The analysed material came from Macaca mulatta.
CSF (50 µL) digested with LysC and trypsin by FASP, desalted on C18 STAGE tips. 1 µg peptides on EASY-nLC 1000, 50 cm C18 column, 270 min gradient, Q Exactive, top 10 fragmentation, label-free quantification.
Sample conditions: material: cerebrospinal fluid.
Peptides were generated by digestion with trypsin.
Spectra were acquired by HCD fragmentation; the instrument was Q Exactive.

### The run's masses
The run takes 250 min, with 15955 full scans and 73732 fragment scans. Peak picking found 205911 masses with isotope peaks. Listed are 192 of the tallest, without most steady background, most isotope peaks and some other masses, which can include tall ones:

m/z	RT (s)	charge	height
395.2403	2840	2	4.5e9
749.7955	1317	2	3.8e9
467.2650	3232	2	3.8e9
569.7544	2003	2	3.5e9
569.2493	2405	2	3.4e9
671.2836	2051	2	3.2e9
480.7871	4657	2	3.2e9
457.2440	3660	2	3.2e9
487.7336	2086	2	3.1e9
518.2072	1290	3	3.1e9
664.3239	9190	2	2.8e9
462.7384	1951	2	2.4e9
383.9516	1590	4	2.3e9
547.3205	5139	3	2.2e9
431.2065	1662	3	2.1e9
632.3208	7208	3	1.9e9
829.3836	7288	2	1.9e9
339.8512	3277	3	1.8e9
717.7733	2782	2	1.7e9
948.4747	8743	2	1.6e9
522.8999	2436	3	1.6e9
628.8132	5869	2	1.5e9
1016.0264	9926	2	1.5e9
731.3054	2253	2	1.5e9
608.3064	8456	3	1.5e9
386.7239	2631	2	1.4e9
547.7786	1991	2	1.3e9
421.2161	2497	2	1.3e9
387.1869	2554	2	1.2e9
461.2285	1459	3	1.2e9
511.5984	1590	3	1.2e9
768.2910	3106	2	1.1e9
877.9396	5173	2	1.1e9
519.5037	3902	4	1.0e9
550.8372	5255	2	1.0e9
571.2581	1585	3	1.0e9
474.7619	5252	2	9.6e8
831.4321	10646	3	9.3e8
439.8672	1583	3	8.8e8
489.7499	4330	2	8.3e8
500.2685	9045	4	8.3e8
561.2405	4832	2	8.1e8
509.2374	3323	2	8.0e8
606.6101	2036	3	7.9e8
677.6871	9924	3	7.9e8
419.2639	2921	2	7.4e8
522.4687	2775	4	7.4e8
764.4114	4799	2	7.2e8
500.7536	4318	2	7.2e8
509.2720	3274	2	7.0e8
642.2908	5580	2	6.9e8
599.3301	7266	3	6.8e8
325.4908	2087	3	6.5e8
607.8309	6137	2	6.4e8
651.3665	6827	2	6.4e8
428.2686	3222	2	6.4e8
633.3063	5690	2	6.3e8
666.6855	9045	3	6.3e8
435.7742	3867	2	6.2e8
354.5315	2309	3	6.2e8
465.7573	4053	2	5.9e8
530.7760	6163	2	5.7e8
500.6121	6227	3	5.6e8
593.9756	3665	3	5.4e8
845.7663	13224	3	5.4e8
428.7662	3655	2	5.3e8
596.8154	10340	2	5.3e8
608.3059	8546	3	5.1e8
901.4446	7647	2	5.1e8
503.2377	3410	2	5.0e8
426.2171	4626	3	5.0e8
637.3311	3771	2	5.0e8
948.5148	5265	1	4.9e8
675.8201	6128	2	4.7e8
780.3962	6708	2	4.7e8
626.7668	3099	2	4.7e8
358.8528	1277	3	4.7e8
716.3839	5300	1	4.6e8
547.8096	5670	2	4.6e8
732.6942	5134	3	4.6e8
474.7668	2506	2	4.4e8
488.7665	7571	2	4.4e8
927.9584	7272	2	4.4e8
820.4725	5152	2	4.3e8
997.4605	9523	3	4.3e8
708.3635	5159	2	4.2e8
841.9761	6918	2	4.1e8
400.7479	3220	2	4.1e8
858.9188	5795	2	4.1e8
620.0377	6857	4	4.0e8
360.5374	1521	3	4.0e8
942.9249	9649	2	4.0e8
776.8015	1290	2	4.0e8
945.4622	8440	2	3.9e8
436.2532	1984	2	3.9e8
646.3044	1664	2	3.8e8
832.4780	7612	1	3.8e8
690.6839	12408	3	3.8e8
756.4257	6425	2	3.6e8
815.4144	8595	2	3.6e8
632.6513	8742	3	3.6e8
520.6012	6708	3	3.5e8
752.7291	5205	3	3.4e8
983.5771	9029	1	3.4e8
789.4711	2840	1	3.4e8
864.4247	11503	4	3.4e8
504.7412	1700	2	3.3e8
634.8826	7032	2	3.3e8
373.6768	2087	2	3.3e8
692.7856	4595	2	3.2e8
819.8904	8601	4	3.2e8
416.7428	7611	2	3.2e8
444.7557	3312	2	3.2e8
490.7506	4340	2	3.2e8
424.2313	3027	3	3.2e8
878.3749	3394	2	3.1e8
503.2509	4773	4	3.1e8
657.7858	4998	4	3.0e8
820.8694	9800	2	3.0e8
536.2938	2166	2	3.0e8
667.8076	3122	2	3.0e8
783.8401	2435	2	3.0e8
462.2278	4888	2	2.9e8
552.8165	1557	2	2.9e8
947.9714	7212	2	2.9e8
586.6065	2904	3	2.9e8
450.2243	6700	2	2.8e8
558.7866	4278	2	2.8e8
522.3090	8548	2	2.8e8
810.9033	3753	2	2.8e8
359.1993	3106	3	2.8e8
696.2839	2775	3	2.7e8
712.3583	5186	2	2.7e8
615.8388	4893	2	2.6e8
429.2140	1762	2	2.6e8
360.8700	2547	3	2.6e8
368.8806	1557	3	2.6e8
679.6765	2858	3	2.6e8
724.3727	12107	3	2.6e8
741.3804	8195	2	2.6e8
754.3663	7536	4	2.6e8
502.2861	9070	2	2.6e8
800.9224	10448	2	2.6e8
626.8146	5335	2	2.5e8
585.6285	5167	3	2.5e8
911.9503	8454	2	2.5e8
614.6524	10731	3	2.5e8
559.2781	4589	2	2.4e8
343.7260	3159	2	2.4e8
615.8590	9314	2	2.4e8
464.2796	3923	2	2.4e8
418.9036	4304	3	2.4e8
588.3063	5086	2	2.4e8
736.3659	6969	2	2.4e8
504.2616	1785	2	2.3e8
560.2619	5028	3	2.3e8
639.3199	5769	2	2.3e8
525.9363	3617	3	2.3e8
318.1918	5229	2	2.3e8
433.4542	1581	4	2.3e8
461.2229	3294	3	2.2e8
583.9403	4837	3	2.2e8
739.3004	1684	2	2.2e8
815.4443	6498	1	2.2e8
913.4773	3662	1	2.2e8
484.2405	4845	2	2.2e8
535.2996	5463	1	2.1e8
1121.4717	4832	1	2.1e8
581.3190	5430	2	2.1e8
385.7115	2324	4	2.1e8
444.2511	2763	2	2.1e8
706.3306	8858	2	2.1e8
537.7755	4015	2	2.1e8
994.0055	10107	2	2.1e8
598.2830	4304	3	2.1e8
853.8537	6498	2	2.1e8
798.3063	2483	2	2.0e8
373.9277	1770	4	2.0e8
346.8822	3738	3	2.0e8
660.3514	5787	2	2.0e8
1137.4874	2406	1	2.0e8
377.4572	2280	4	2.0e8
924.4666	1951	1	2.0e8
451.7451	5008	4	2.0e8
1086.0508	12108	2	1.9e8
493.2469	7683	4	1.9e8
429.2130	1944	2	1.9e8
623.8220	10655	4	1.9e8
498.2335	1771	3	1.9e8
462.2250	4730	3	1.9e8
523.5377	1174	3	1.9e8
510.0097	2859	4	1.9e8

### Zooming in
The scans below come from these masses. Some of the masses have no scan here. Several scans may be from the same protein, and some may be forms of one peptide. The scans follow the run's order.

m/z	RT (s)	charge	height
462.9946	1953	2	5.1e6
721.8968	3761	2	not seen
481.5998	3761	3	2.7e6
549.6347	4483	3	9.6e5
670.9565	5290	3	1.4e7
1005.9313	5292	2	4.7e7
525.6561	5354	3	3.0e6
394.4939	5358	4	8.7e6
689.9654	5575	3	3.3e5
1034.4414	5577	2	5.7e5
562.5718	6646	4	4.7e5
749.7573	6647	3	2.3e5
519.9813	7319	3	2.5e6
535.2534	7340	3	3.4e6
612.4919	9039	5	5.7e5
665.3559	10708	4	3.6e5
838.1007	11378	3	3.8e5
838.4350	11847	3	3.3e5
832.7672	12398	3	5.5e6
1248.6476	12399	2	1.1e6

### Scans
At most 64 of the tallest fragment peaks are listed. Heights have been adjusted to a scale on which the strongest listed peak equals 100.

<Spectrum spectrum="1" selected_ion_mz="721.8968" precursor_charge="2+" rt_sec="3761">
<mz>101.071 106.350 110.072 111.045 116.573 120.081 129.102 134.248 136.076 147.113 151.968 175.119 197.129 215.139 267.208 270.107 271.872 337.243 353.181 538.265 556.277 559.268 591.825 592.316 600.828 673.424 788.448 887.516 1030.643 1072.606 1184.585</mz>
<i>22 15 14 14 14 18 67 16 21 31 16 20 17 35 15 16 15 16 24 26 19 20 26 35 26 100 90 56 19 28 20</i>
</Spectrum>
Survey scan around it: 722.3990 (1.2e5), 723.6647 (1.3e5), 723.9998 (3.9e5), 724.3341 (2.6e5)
Ions assigned:
mz,ion
147.113,y1
673.424,y6
788.448,y7
887.516,y8
1072.606,y10
600.828,y11++
556.277,b5
129.102,y1-H2O
591.825,y11-H2O++
592.316,y11-NH3++
353.181,b3-H2O
538.265,b5-H2O
215.139,a2
101.071,immonium Q
Match: EIQNAVN[Deamidated]GVKEIK (99%)
From: Clusterin (CLU, A0A5F7ZJ02)

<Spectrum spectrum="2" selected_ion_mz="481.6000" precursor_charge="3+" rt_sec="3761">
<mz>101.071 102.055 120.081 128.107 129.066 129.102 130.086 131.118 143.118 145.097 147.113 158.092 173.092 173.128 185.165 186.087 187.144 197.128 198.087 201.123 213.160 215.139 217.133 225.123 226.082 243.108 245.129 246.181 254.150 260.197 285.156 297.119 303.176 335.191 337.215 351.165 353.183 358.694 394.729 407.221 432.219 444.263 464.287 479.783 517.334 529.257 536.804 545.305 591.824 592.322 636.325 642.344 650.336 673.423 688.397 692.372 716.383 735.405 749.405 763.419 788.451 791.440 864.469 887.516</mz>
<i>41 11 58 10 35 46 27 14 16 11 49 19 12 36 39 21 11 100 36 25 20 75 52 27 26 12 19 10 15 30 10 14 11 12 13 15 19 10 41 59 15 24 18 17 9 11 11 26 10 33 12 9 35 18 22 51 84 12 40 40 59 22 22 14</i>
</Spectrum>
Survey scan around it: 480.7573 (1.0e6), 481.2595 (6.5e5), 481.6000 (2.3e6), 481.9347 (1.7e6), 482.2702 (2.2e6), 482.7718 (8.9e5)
The same neutral mass as scan 1, at another charge and at about the same time. The peaks in common include that scan's y1, y6, y7 and y8.
Ions assigned:
mz,ion
147.113,y1
260.197,y2
517.334,y4
673.423,y6
337.215,y6++
788.451,y7
394.729,y7++
887.516,y8
444.263,y8++
479.783,y9++
536.804,y10++
129.102,y1-H2O
130.086,y1-NH3
591.824,y11-H2O++
592.322,y11-NH3++
225.123,b2-H2O
353.183,b3-H2O
102.055,a1
215.139,a2
285.156,internal NAV
101.071,immonium Q
Match: EIQNAVN[Deamidated]GVKEIK (99%)
From: Clusterin (CLU, A0A5F7ZJ02)

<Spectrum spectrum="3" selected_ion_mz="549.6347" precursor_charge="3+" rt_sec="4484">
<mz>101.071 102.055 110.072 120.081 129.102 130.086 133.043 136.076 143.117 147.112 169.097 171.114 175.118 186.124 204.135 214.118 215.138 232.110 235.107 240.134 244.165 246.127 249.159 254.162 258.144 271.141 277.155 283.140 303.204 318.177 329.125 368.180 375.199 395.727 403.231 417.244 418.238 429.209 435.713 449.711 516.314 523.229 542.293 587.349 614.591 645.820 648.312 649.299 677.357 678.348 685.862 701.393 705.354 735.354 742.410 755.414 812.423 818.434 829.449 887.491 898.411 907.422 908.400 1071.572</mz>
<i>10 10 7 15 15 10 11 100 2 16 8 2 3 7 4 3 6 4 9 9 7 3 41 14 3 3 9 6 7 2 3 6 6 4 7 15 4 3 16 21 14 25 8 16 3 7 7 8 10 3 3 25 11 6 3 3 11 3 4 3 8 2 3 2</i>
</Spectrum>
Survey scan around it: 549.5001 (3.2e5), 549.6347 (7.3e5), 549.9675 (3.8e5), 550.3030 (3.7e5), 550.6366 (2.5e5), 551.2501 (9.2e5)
Ions assigned:
mz,ion
147.112,y1
303.204,y3
417.244,y4
516.314,y5
587.349,y6
701.393,y7
829.449,y8
1071.572,y10
685.862,y12++
742.410,y13++
277.155,b2
705.354,b5
818.434,b6
129.102,y1-H2O
130.086,y1-NH3
812.423,y8-NH3
677.357,y12-NH3++
249.159,a2
143.117,internal AV-CO
171.114,internal AV
186.124,internal VN-CO
214.118,internal VN
271.141,internal VNG
429.209,internal NK[Carbamidomethyl]E
542.293,internal LNK[Carbamidomethyl]E
101.071,immonium Q
102.055,immonium E
136.076,immonium Y
Match: YLNK[Carbamidomethyl]EIQNAVNGVK (70%)
From: Clusterin (CLU, A0A5F7ZJ02), if the peptide is right

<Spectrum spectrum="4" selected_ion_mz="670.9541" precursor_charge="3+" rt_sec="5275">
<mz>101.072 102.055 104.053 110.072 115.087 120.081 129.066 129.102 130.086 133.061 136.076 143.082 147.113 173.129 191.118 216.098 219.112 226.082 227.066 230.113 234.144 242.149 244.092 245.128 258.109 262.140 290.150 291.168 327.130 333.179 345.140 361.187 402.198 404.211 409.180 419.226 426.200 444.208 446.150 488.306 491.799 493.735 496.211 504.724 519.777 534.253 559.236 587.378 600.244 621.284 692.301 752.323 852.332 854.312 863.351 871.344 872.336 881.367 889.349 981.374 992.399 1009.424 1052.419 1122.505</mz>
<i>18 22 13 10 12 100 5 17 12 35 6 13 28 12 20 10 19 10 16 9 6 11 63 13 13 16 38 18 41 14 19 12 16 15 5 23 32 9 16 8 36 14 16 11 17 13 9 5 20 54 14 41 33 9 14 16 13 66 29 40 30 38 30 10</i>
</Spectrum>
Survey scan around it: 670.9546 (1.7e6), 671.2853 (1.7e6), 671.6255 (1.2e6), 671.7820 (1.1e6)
Ions assigned:
mz,ion
147.113,y1
234.144,y2
291.168,y3
419.226,y4
534.253,y5
621.284,y6
752.323,y7
881.367,y8
1009.424,y9
1122.505,y10
244.092,b2
345.140,b3
444.208,b4
889.349,b8
129.102,y1-H2O
130.086,y1-NH3
402.198,y4-NH3
863.351,y8-H2O
992.399,y9-NH3
496.211,y9-H2O++
226.082,b2-H2O
227.066,b2-NH3
327.130,b3-H2O
426.200,b4-H2O
871.344,b8-H2O
216.098,a2
230.113,internal QT
242.149,internal LQ
258.109,internal QE
446.150,internal SDNE
101.072,immonium Q
102.055,immonium E
104.053,immonium M
Match: DQTVSDNELQEMSDQGSK (99%)
From: Clusterin (CLU, A0A5F7ZJ02)

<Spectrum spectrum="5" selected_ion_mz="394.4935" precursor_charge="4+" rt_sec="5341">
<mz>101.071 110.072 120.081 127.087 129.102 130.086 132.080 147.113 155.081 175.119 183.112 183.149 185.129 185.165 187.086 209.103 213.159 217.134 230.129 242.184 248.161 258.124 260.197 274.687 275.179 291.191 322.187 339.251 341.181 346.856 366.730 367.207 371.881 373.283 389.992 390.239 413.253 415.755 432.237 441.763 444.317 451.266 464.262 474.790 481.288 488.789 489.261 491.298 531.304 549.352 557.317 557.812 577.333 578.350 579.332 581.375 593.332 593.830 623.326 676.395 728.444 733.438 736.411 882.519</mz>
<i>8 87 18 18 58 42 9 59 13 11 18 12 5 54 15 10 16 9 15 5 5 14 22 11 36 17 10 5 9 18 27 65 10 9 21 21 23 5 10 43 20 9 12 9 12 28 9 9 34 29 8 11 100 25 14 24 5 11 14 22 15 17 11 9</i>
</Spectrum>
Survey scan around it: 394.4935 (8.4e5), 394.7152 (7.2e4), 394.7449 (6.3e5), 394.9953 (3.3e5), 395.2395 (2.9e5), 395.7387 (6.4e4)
Ions assigned:
mz,ion
147.113,y1
260.197,y2
373.283,y3
444.317,y4
581.375,y5
291.191,y5++
728.444,y6
413.253,y7++
882.519,y8
441.763,y8++
491.298,y9++
481.288,b4
129.102,y1-H2O
130.086,y1-NH3
242.184,y2-H2O
367.207,b3-NH3
464.262,b4-NH3
733.438,b7-NH3
366.730,b7-H2O++
488.789,b9-H2O++
557.317,b10-H2O++
557.812,b10-NH3++
593.332,b11-NH3++
101.071,a1
389.992,prec-H2O++++
390.239,prec-NH3++++
127.087,internal GP-CO
155.081,internal GP
185.129,internal AI
185.165,internal IV-CO
209.103,internal HA
213.159,internal IV
322.187,internal HAI
110.072,immonium H
120.081,immonium F
Match: QVRPIVGPFHAILK (99%)
From: Fibulin-1 (FBLN1, F6PLV7)

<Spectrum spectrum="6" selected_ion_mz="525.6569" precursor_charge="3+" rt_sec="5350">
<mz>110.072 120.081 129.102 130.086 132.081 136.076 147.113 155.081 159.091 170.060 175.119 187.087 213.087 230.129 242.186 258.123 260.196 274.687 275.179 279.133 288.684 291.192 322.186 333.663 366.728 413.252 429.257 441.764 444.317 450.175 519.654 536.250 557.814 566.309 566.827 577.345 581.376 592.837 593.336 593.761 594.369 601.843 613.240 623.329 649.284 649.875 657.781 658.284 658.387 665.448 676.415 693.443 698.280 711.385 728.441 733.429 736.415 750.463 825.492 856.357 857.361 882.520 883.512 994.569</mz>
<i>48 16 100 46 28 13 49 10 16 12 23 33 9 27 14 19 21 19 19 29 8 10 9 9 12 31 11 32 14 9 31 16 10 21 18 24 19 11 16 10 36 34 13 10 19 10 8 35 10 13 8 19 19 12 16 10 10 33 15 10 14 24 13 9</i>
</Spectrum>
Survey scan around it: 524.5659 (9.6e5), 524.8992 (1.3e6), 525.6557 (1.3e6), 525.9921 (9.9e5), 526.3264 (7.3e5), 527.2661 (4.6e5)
The same neutral mass as scan 5, in a different charge state and at about the same time. The peaks in common include scan 5's y2, y4, y5, y5++, y6, y7++, y8 and y8++.
Ions assigned:
mz,ion
147.113,y1
260.196,y2
444.317,y4
581.376,y5
291.192,y5++
728.441,y6
825.492,y7
413.252,y7++
882.520,y8
441.764,y8++
594.369,b5
693.443,b6
750.463,b7
601.843,b11++
658.387,b12++
129.102,y1-H2O
130.086,y1-NH3
242.186,y2-H2O
577.345,b5-NH3
288.684,b5-H2O++
676.415,b6-NH3
733.429,b7-NH3
366.728,b7-H2O++
557.814,b10-NH3++
592.837,b11-H2O++
593.336,b11-NH3++
649.875,b12-NH3++
665.448,a6
519.654,prec-H2O+++
155.081,internal GP
322.186,internal HAI
566.309,internal PFHAI
110.072,immonium H
120.081,immonium F
Match: QVRPIVGPFHAILK (99%)
From: Fibulin-1 (FBLN1, F6PLV7)

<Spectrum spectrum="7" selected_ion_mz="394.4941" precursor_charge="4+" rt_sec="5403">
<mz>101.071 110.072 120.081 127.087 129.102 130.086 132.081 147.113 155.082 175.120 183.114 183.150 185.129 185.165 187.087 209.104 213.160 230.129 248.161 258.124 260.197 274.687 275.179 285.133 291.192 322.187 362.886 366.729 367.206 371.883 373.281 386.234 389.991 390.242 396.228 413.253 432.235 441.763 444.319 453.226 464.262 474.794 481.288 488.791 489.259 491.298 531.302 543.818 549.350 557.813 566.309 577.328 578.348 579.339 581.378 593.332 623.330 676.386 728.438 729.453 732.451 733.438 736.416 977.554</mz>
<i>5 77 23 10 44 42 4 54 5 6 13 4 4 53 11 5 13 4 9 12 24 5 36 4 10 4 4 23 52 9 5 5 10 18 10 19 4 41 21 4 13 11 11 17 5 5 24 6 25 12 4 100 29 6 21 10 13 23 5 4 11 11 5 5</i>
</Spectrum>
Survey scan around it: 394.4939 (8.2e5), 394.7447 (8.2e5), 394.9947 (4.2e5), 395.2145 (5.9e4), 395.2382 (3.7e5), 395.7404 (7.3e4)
The same neutral mass as scan 6, at another charge. Shared peaks include that scan's y1, y2, y4, y5, y5++, y7++ and y8++.
Ions assigned:
mz,ion
147.113,y1
260.197,y2
373.281,y3
444.319,y4
581.378,y5
291.192,y5++
413.253,y7++
441.763,y8++
491.298,y9++
481.288,b4
129.102,y1-H2O
130.086,y1-NH3
367.206,b3-NH3
464.262,b4-NH3
732.451,b7-H2O
733.438,b7-NH3
366.729,b7-H2O++
977.554,b9-NH3
488.791,b9-H2O++
557.813,b10-NH3++
593.332,b11-NH3++
101.071,a1
389.991,prec-H2O++++
390.242,prec-NH3++++
127.087,internal GP-CO
155.082,internal GP
185.129,internal AI
185.165,internal IV-CO
209.104,internal HA
213.160,internal IV
285.133,internal FH
322.187,internal HAI
453.226,internal PFHA
566.309,internal PFHAI
110.072,immonium H
120.081,immonium F
Match: QVRPIVGPFHAILK (99%)
From: Fibulin-1 (FBLN1, F6PLV7)

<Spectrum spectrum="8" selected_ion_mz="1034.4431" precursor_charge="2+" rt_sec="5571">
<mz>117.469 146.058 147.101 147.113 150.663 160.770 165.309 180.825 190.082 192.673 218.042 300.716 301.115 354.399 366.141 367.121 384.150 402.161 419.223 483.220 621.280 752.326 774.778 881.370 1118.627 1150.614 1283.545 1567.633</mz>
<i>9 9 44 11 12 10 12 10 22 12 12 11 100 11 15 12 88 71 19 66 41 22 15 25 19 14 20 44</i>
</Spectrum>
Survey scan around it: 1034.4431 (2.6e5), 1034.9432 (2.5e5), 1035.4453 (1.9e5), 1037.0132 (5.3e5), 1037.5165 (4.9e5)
Compared with scan 4, the neutral mass is about 57.03 Da heavier. The peaks in common include that scan's y1, y4, y6, y7 and y8. Shifted by that mass: scan 4's b2 to 301.115 (b3 here), b3 to 402.161 (b4 here).
Ions assigned:
mz,ion
147.113,y1
419.223,y4
621.280,y6
752.326,y7
881.370,y8
1567.633,y14
301.115,b3
402.161,b4
384.150,b4-H2O
483.220,b5-H2O
Match: GDQTVSDNELQEMSDQGSK (90%)
From: Clusterin (CLU, A0A5F7ZJ02)

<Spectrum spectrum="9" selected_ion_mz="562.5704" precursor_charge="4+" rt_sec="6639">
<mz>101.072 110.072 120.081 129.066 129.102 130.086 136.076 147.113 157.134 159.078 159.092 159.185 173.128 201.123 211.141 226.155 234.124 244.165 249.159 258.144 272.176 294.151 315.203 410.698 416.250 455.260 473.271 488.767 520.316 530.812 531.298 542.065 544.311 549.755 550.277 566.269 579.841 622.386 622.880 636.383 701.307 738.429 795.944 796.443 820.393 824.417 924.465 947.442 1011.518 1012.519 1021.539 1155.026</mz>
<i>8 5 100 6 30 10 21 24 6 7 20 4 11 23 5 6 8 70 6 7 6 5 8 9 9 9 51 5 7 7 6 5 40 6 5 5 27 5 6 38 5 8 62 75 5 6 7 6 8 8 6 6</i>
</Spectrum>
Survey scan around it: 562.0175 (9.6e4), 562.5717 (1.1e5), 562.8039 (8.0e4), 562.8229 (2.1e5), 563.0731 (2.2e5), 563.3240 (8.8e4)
Ions assigned:
mz,ion
147.113,y1
244.165,y2
315.203,y3
416.250,y4
473.271,y5
544.311,y6
159.078,b2
258.144,b3
579.841,b11++
636.383,b12++
738.429,b14++
795.944,b15++
129.102,y1-H2O
130.086,y1-NH3
226.155,y2-H2O
455.260,y5-H2O
129.066,internal AG
101.072,immonium Q
110.072,immonium H
120.081,immonium F
796.443,b15++ 13C
Match: SAVALQHRPVVLFGDLAGTAPK (99%)
From: Alpha-mannosidase (MAN2B2, F7GM36)

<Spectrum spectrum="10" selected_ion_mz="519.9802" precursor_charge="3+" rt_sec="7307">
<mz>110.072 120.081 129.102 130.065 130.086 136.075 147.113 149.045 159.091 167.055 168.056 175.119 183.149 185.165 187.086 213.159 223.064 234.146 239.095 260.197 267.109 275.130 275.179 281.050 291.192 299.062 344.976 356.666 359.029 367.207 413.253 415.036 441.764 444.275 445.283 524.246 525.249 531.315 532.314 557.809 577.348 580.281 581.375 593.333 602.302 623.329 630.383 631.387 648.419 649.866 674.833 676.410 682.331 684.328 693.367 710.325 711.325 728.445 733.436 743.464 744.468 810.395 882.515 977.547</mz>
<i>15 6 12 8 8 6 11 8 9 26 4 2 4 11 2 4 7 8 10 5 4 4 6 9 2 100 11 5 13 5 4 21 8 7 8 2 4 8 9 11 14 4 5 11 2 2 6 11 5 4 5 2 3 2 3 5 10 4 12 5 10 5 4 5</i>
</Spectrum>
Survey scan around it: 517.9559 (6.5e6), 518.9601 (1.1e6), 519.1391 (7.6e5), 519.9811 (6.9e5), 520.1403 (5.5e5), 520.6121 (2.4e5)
Compared with scan 5, the neutral mass is about 17.03 Da lighter. The peaks in common include that scan's y1, y2, y5, y5++, y6, y7++, y8 and y8++.
Ions assigned:
mz,ion
147.113,y1
260.197,y2
581.375,y5
291.192,y5++
728.445,y6
413.253,y7++
882.515,y8
441.764,y8++
367.207,b3
577.348,b5
676.410,b6
733.436,b7
977.547,b9
557.809,b10++
593.333,b11++
649.866,b12++
129.102,y1-H2O
130.086,y1-NH3
648.419,a6
110.072,immonium H
120.081,immonium F
Match: [Gln->pyro-Glu]-QVRPIVGPFHAILK (99%)
From: Fibulin-1 (FBLN1, F6PLV7)

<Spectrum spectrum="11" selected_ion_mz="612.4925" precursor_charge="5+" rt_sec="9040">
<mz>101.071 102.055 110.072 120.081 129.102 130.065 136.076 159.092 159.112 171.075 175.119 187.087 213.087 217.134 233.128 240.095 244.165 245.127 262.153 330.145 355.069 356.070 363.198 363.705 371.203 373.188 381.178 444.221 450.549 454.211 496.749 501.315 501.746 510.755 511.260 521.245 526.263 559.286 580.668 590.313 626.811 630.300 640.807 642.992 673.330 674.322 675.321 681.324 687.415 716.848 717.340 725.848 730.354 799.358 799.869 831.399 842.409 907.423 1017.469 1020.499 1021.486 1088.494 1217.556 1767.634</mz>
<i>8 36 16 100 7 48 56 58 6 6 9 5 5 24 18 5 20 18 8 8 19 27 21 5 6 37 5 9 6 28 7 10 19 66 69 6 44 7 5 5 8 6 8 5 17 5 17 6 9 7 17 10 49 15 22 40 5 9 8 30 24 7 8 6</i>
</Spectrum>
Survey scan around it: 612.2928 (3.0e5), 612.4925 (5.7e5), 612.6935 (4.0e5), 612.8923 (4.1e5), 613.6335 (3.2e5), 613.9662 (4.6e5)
Ions assigned:
mz,ion
175.119,y1
262.153,y2
363.198,y3
526.263,y4
673.330,y5
730.354,y6
831.399,y7
1017.469,y8
371.203,b3
907.423,b7
454.211,b7++
1020.499,b8
510.755,b8++
559.286,b9++
373.188,b9+++
640.807,b10++
245.127,y2-NH3
120.081,b2-NH3++
501.746,b8-H2O++
675.321,b11-H2O++
725.848,b12-H2O++
444.221,internal PFQA
630.300,internal PFQAW
101.071,immonium Q
102.055,immonium E
110.072,immonium H
136.076,immonium Y
159.092,immonium W
511.260,b8++ 13C
Match: VRDHHDFLPYSTEPFQAWTGFYTSR at M+1 (80%); else VRDHHDFLPYSTEPFQ[Deamidated]AWTGFYTSR (15%)
The extra dalton could be deamidation or an isotope peak.
From: Alpha-mannosidase (MAN2B2, F7GM36)

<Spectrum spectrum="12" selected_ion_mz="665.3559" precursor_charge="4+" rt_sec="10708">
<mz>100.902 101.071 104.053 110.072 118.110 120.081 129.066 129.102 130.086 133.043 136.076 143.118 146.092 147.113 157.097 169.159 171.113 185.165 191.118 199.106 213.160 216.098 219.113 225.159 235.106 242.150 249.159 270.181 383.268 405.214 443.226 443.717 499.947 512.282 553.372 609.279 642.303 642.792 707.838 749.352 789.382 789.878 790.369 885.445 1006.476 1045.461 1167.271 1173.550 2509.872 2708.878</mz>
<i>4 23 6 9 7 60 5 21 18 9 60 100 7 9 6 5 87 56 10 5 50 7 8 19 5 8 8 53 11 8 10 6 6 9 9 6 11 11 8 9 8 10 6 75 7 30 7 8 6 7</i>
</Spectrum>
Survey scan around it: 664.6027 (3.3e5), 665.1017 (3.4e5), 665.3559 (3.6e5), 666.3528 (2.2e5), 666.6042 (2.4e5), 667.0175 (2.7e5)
Ions assigned: no assignments
Match: unknown

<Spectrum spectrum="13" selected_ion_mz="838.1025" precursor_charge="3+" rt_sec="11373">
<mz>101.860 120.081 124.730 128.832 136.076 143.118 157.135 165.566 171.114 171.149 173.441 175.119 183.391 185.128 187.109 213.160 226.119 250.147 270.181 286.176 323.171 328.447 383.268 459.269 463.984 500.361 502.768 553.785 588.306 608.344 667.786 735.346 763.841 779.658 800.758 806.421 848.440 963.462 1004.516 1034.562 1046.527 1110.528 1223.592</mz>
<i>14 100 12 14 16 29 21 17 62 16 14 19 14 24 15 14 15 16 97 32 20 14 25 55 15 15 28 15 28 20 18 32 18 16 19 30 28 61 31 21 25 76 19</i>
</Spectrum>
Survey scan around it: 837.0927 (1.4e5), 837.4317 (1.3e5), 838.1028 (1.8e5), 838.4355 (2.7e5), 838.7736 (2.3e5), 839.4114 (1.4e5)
Ions assigned:
mz,ion
175.119,y1
459.269,y4
588.306,y5
735.346,y6
848.440,y7
963.462,y8
1110.528,y9
185.128,b2
286.176,b3
608.344,b6
1046.527,y9-CH4SO
157.135,a2
226.119,internal PQ
323.171,internal PPQ
120.081,immonium F
Match: AITPPQPASQANIIFDIM[Oxidation]EGNLR (99%)
From: Fibulin-1 (FBLN1, F6PLV7)

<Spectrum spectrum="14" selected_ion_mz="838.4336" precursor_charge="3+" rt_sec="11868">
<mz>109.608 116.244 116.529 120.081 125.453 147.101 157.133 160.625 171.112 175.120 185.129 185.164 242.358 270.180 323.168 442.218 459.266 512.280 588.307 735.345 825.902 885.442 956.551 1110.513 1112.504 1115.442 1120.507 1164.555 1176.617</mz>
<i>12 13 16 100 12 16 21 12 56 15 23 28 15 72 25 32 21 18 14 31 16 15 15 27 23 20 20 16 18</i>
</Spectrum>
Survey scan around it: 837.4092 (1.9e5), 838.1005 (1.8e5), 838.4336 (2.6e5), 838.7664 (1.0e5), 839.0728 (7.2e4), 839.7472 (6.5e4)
Ions assigned:
mz,ion
175.120,y1
459.266,y4
588.307,y5
735.345,y6
1110.513,y9
185.129,b2
1176.617,b12
157.133,a2
323.168,internal PPQ
120.081,immonium F
Match: AITPPQPASQANIIFDIM[Oxidation]EGNLR at M+1 (90%)
From: Fibulin-1 (FBLN1, F6PLV7)

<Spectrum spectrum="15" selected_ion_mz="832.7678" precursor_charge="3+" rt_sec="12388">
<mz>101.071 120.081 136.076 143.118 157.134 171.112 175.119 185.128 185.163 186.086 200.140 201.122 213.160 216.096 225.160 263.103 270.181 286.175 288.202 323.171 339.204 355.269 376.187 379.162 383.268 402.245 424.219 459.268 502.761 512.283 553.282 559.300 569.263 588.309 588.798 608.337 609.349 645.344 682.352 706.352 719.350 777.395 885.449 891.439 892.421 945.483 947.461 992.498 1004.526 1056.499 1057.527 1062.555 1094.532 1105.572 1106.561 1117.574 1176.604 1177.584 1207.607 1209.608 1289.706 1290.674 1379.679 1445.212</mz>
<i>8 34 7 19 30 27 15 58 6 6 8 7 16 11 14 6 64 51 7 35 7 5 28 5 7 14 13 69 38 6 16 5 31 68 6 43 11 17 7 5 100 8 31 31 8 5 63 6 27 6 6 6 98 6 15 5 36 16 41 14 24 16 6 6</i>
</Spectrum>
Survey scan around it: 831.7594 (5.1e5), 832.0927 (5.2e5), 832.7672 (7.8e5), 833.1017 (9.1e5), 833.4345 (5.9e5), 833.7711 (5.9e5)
Against scan 13, the neutral mass is about 16.00 Da lighter. Shared peaks include scan 13's b2, b3, b6, y1, y4 and y5. Moved by the same mass: scan 13's y6 to 719.350, y8 to 947.461, y9 to 1094.532.
Ions assigned:
mz,ion
175.119,y1
288.202,y2
402.245,y3
459.268,y4
588.309,y5
719.350,y6
947.461,y8
1094.532,y9
1207.607,y10
1057.527,y19++
185.128,b2
286.175,b3
608.337,b6
1062.555,b11
1176.604,b12
157.134,a2
186.086,internal AN
216.096,internal SQ
263.103,internal FD
323.171,internal PPQ
376.187,internal IFD
424.219,internal TPPQ
569.263,internal PASQAN
101.071,immonium Q
120.081,immonium F
Match: AITPPQPASQANIIFDIMEGNLR (99%)
From: Fibulin-1 (FBLN1, F6PLV7)

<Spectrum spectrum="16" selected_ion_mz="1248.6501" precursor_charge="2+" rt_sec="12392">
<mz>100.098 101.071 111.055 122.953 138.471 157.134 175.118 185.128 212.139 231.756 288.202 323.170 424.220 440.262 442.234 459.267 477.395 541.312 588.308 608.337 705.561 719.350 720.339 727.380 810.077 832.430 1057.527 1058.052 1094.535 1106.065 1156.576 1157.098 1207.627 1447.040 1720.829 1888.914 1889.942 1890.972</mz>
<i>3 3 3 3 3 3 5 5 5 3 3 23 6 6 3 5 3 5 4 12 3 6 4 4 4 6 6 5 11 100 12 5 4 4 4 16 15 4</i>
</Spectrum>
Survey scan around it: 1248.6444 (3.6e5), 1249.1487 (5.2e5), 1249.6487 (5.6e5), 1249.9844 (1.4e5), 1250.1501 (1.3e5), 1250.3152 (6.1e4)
Same neutral mass as scan 15, in a different charge state and at about the same time. Shared peaks include that scan's y1, y2, y4, y5, y6, y9, y10 and y19++.
Ions assigned:
mz,ion
175.118,y1
288.202,y2
459.267,y4
588.308,y5
719.350,y6
832.430,y7
1094.535,y9
1207.627,y10
1057.527,y19++
1106.065,y20++
1156.576,y21++
185.128,b2
608.337,b6
442.234,y4-NH3
1890.972,b18-H2O
157.134,a2
323.170,internal PPQ
424.220,internal TPPQ
101.071,immonium Q
Match: AITPPQPASQANIIFDIMEGNLR (99%)
From: Fibulin-1 (FBLN1, F6PLV7)

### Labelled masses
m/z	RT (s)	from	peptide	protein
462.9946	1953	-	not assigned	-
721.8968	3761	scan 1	EIQNAVN[Deamidated]GVKEIK	CLU
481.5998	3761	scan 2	EIQNAVN[Deamidated]GVKEIK	CLU
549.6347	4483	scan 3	YLNK[Carbamidomethyl]EIQNAVNGVK (uncertain)	CLU, if the peptide is right
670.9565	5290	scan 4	DQTVSDNELQEMSDQGSK	CLU
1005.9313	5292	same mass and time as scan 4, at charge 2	DQTVSDNELQEMSDQGSK	CLU
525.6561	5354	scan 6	QVRPIVGPFHAILK	FBLN1
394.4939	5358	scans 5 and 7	QVRPIVGPFHAILK	FBLN1
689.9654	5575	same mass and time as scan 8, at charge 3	GDQTVSDNELQEMSDQGSK	CLU
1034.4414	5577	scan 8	GDQTVSDNELQEMSDQGSK	CLU
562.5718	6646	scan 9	SAVALQHRPVVLFGDLAGTAPK	MAN2B2
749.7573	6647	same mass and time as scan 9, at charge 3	SAVALQHRPVVLFGDLAGTAPK	MAN2B2
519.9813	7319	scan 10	[Gln->pyro-Glu]-QVRPIVGPFHAILK	FBLN1
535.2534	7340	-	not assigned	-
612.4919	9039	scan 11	VRDHHDFLPYSTEPFQAWTGFYTSR at M+1 (uncertain)	MAN2B2
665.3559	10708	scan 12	not assigned	-
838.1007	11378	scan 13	AITPPQPASQANIIFDIM[Oxidation]EGNLR	FBLN1
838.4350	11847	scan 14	AITPPQPASQANIIFDIM[Oxidation]EGNLR at M+1	FBLN1
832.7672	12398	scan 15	AITPPQPASQANIIFDIMEGNLR	FBLN1
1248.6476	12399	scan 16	AITPPQPASQANIIFDIMEGNLR	FBLN1

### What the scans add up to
- Scans 1, 2, 4 and 8: 3 peptides of Clusterin (CLU, A0A5F7ZJ02). These scans cover residues 62-80 and 85-97 of its 489 residues. Scan 3 may belong here too.
- Scans 5, 6, 7, 10, 13, 14, 15 and 16: 2 peptides of Fibulin-1 (FBLN1, F6PLV7). These scans cover residues 620-642 and 662-675 of its 703 residues.
- Scans 9 and 11: 2 peptides of Alpha-mannosidase (MAN2B2, F7GM36). These scans cover residues 369-393 and 866-887 of its 1011 residues.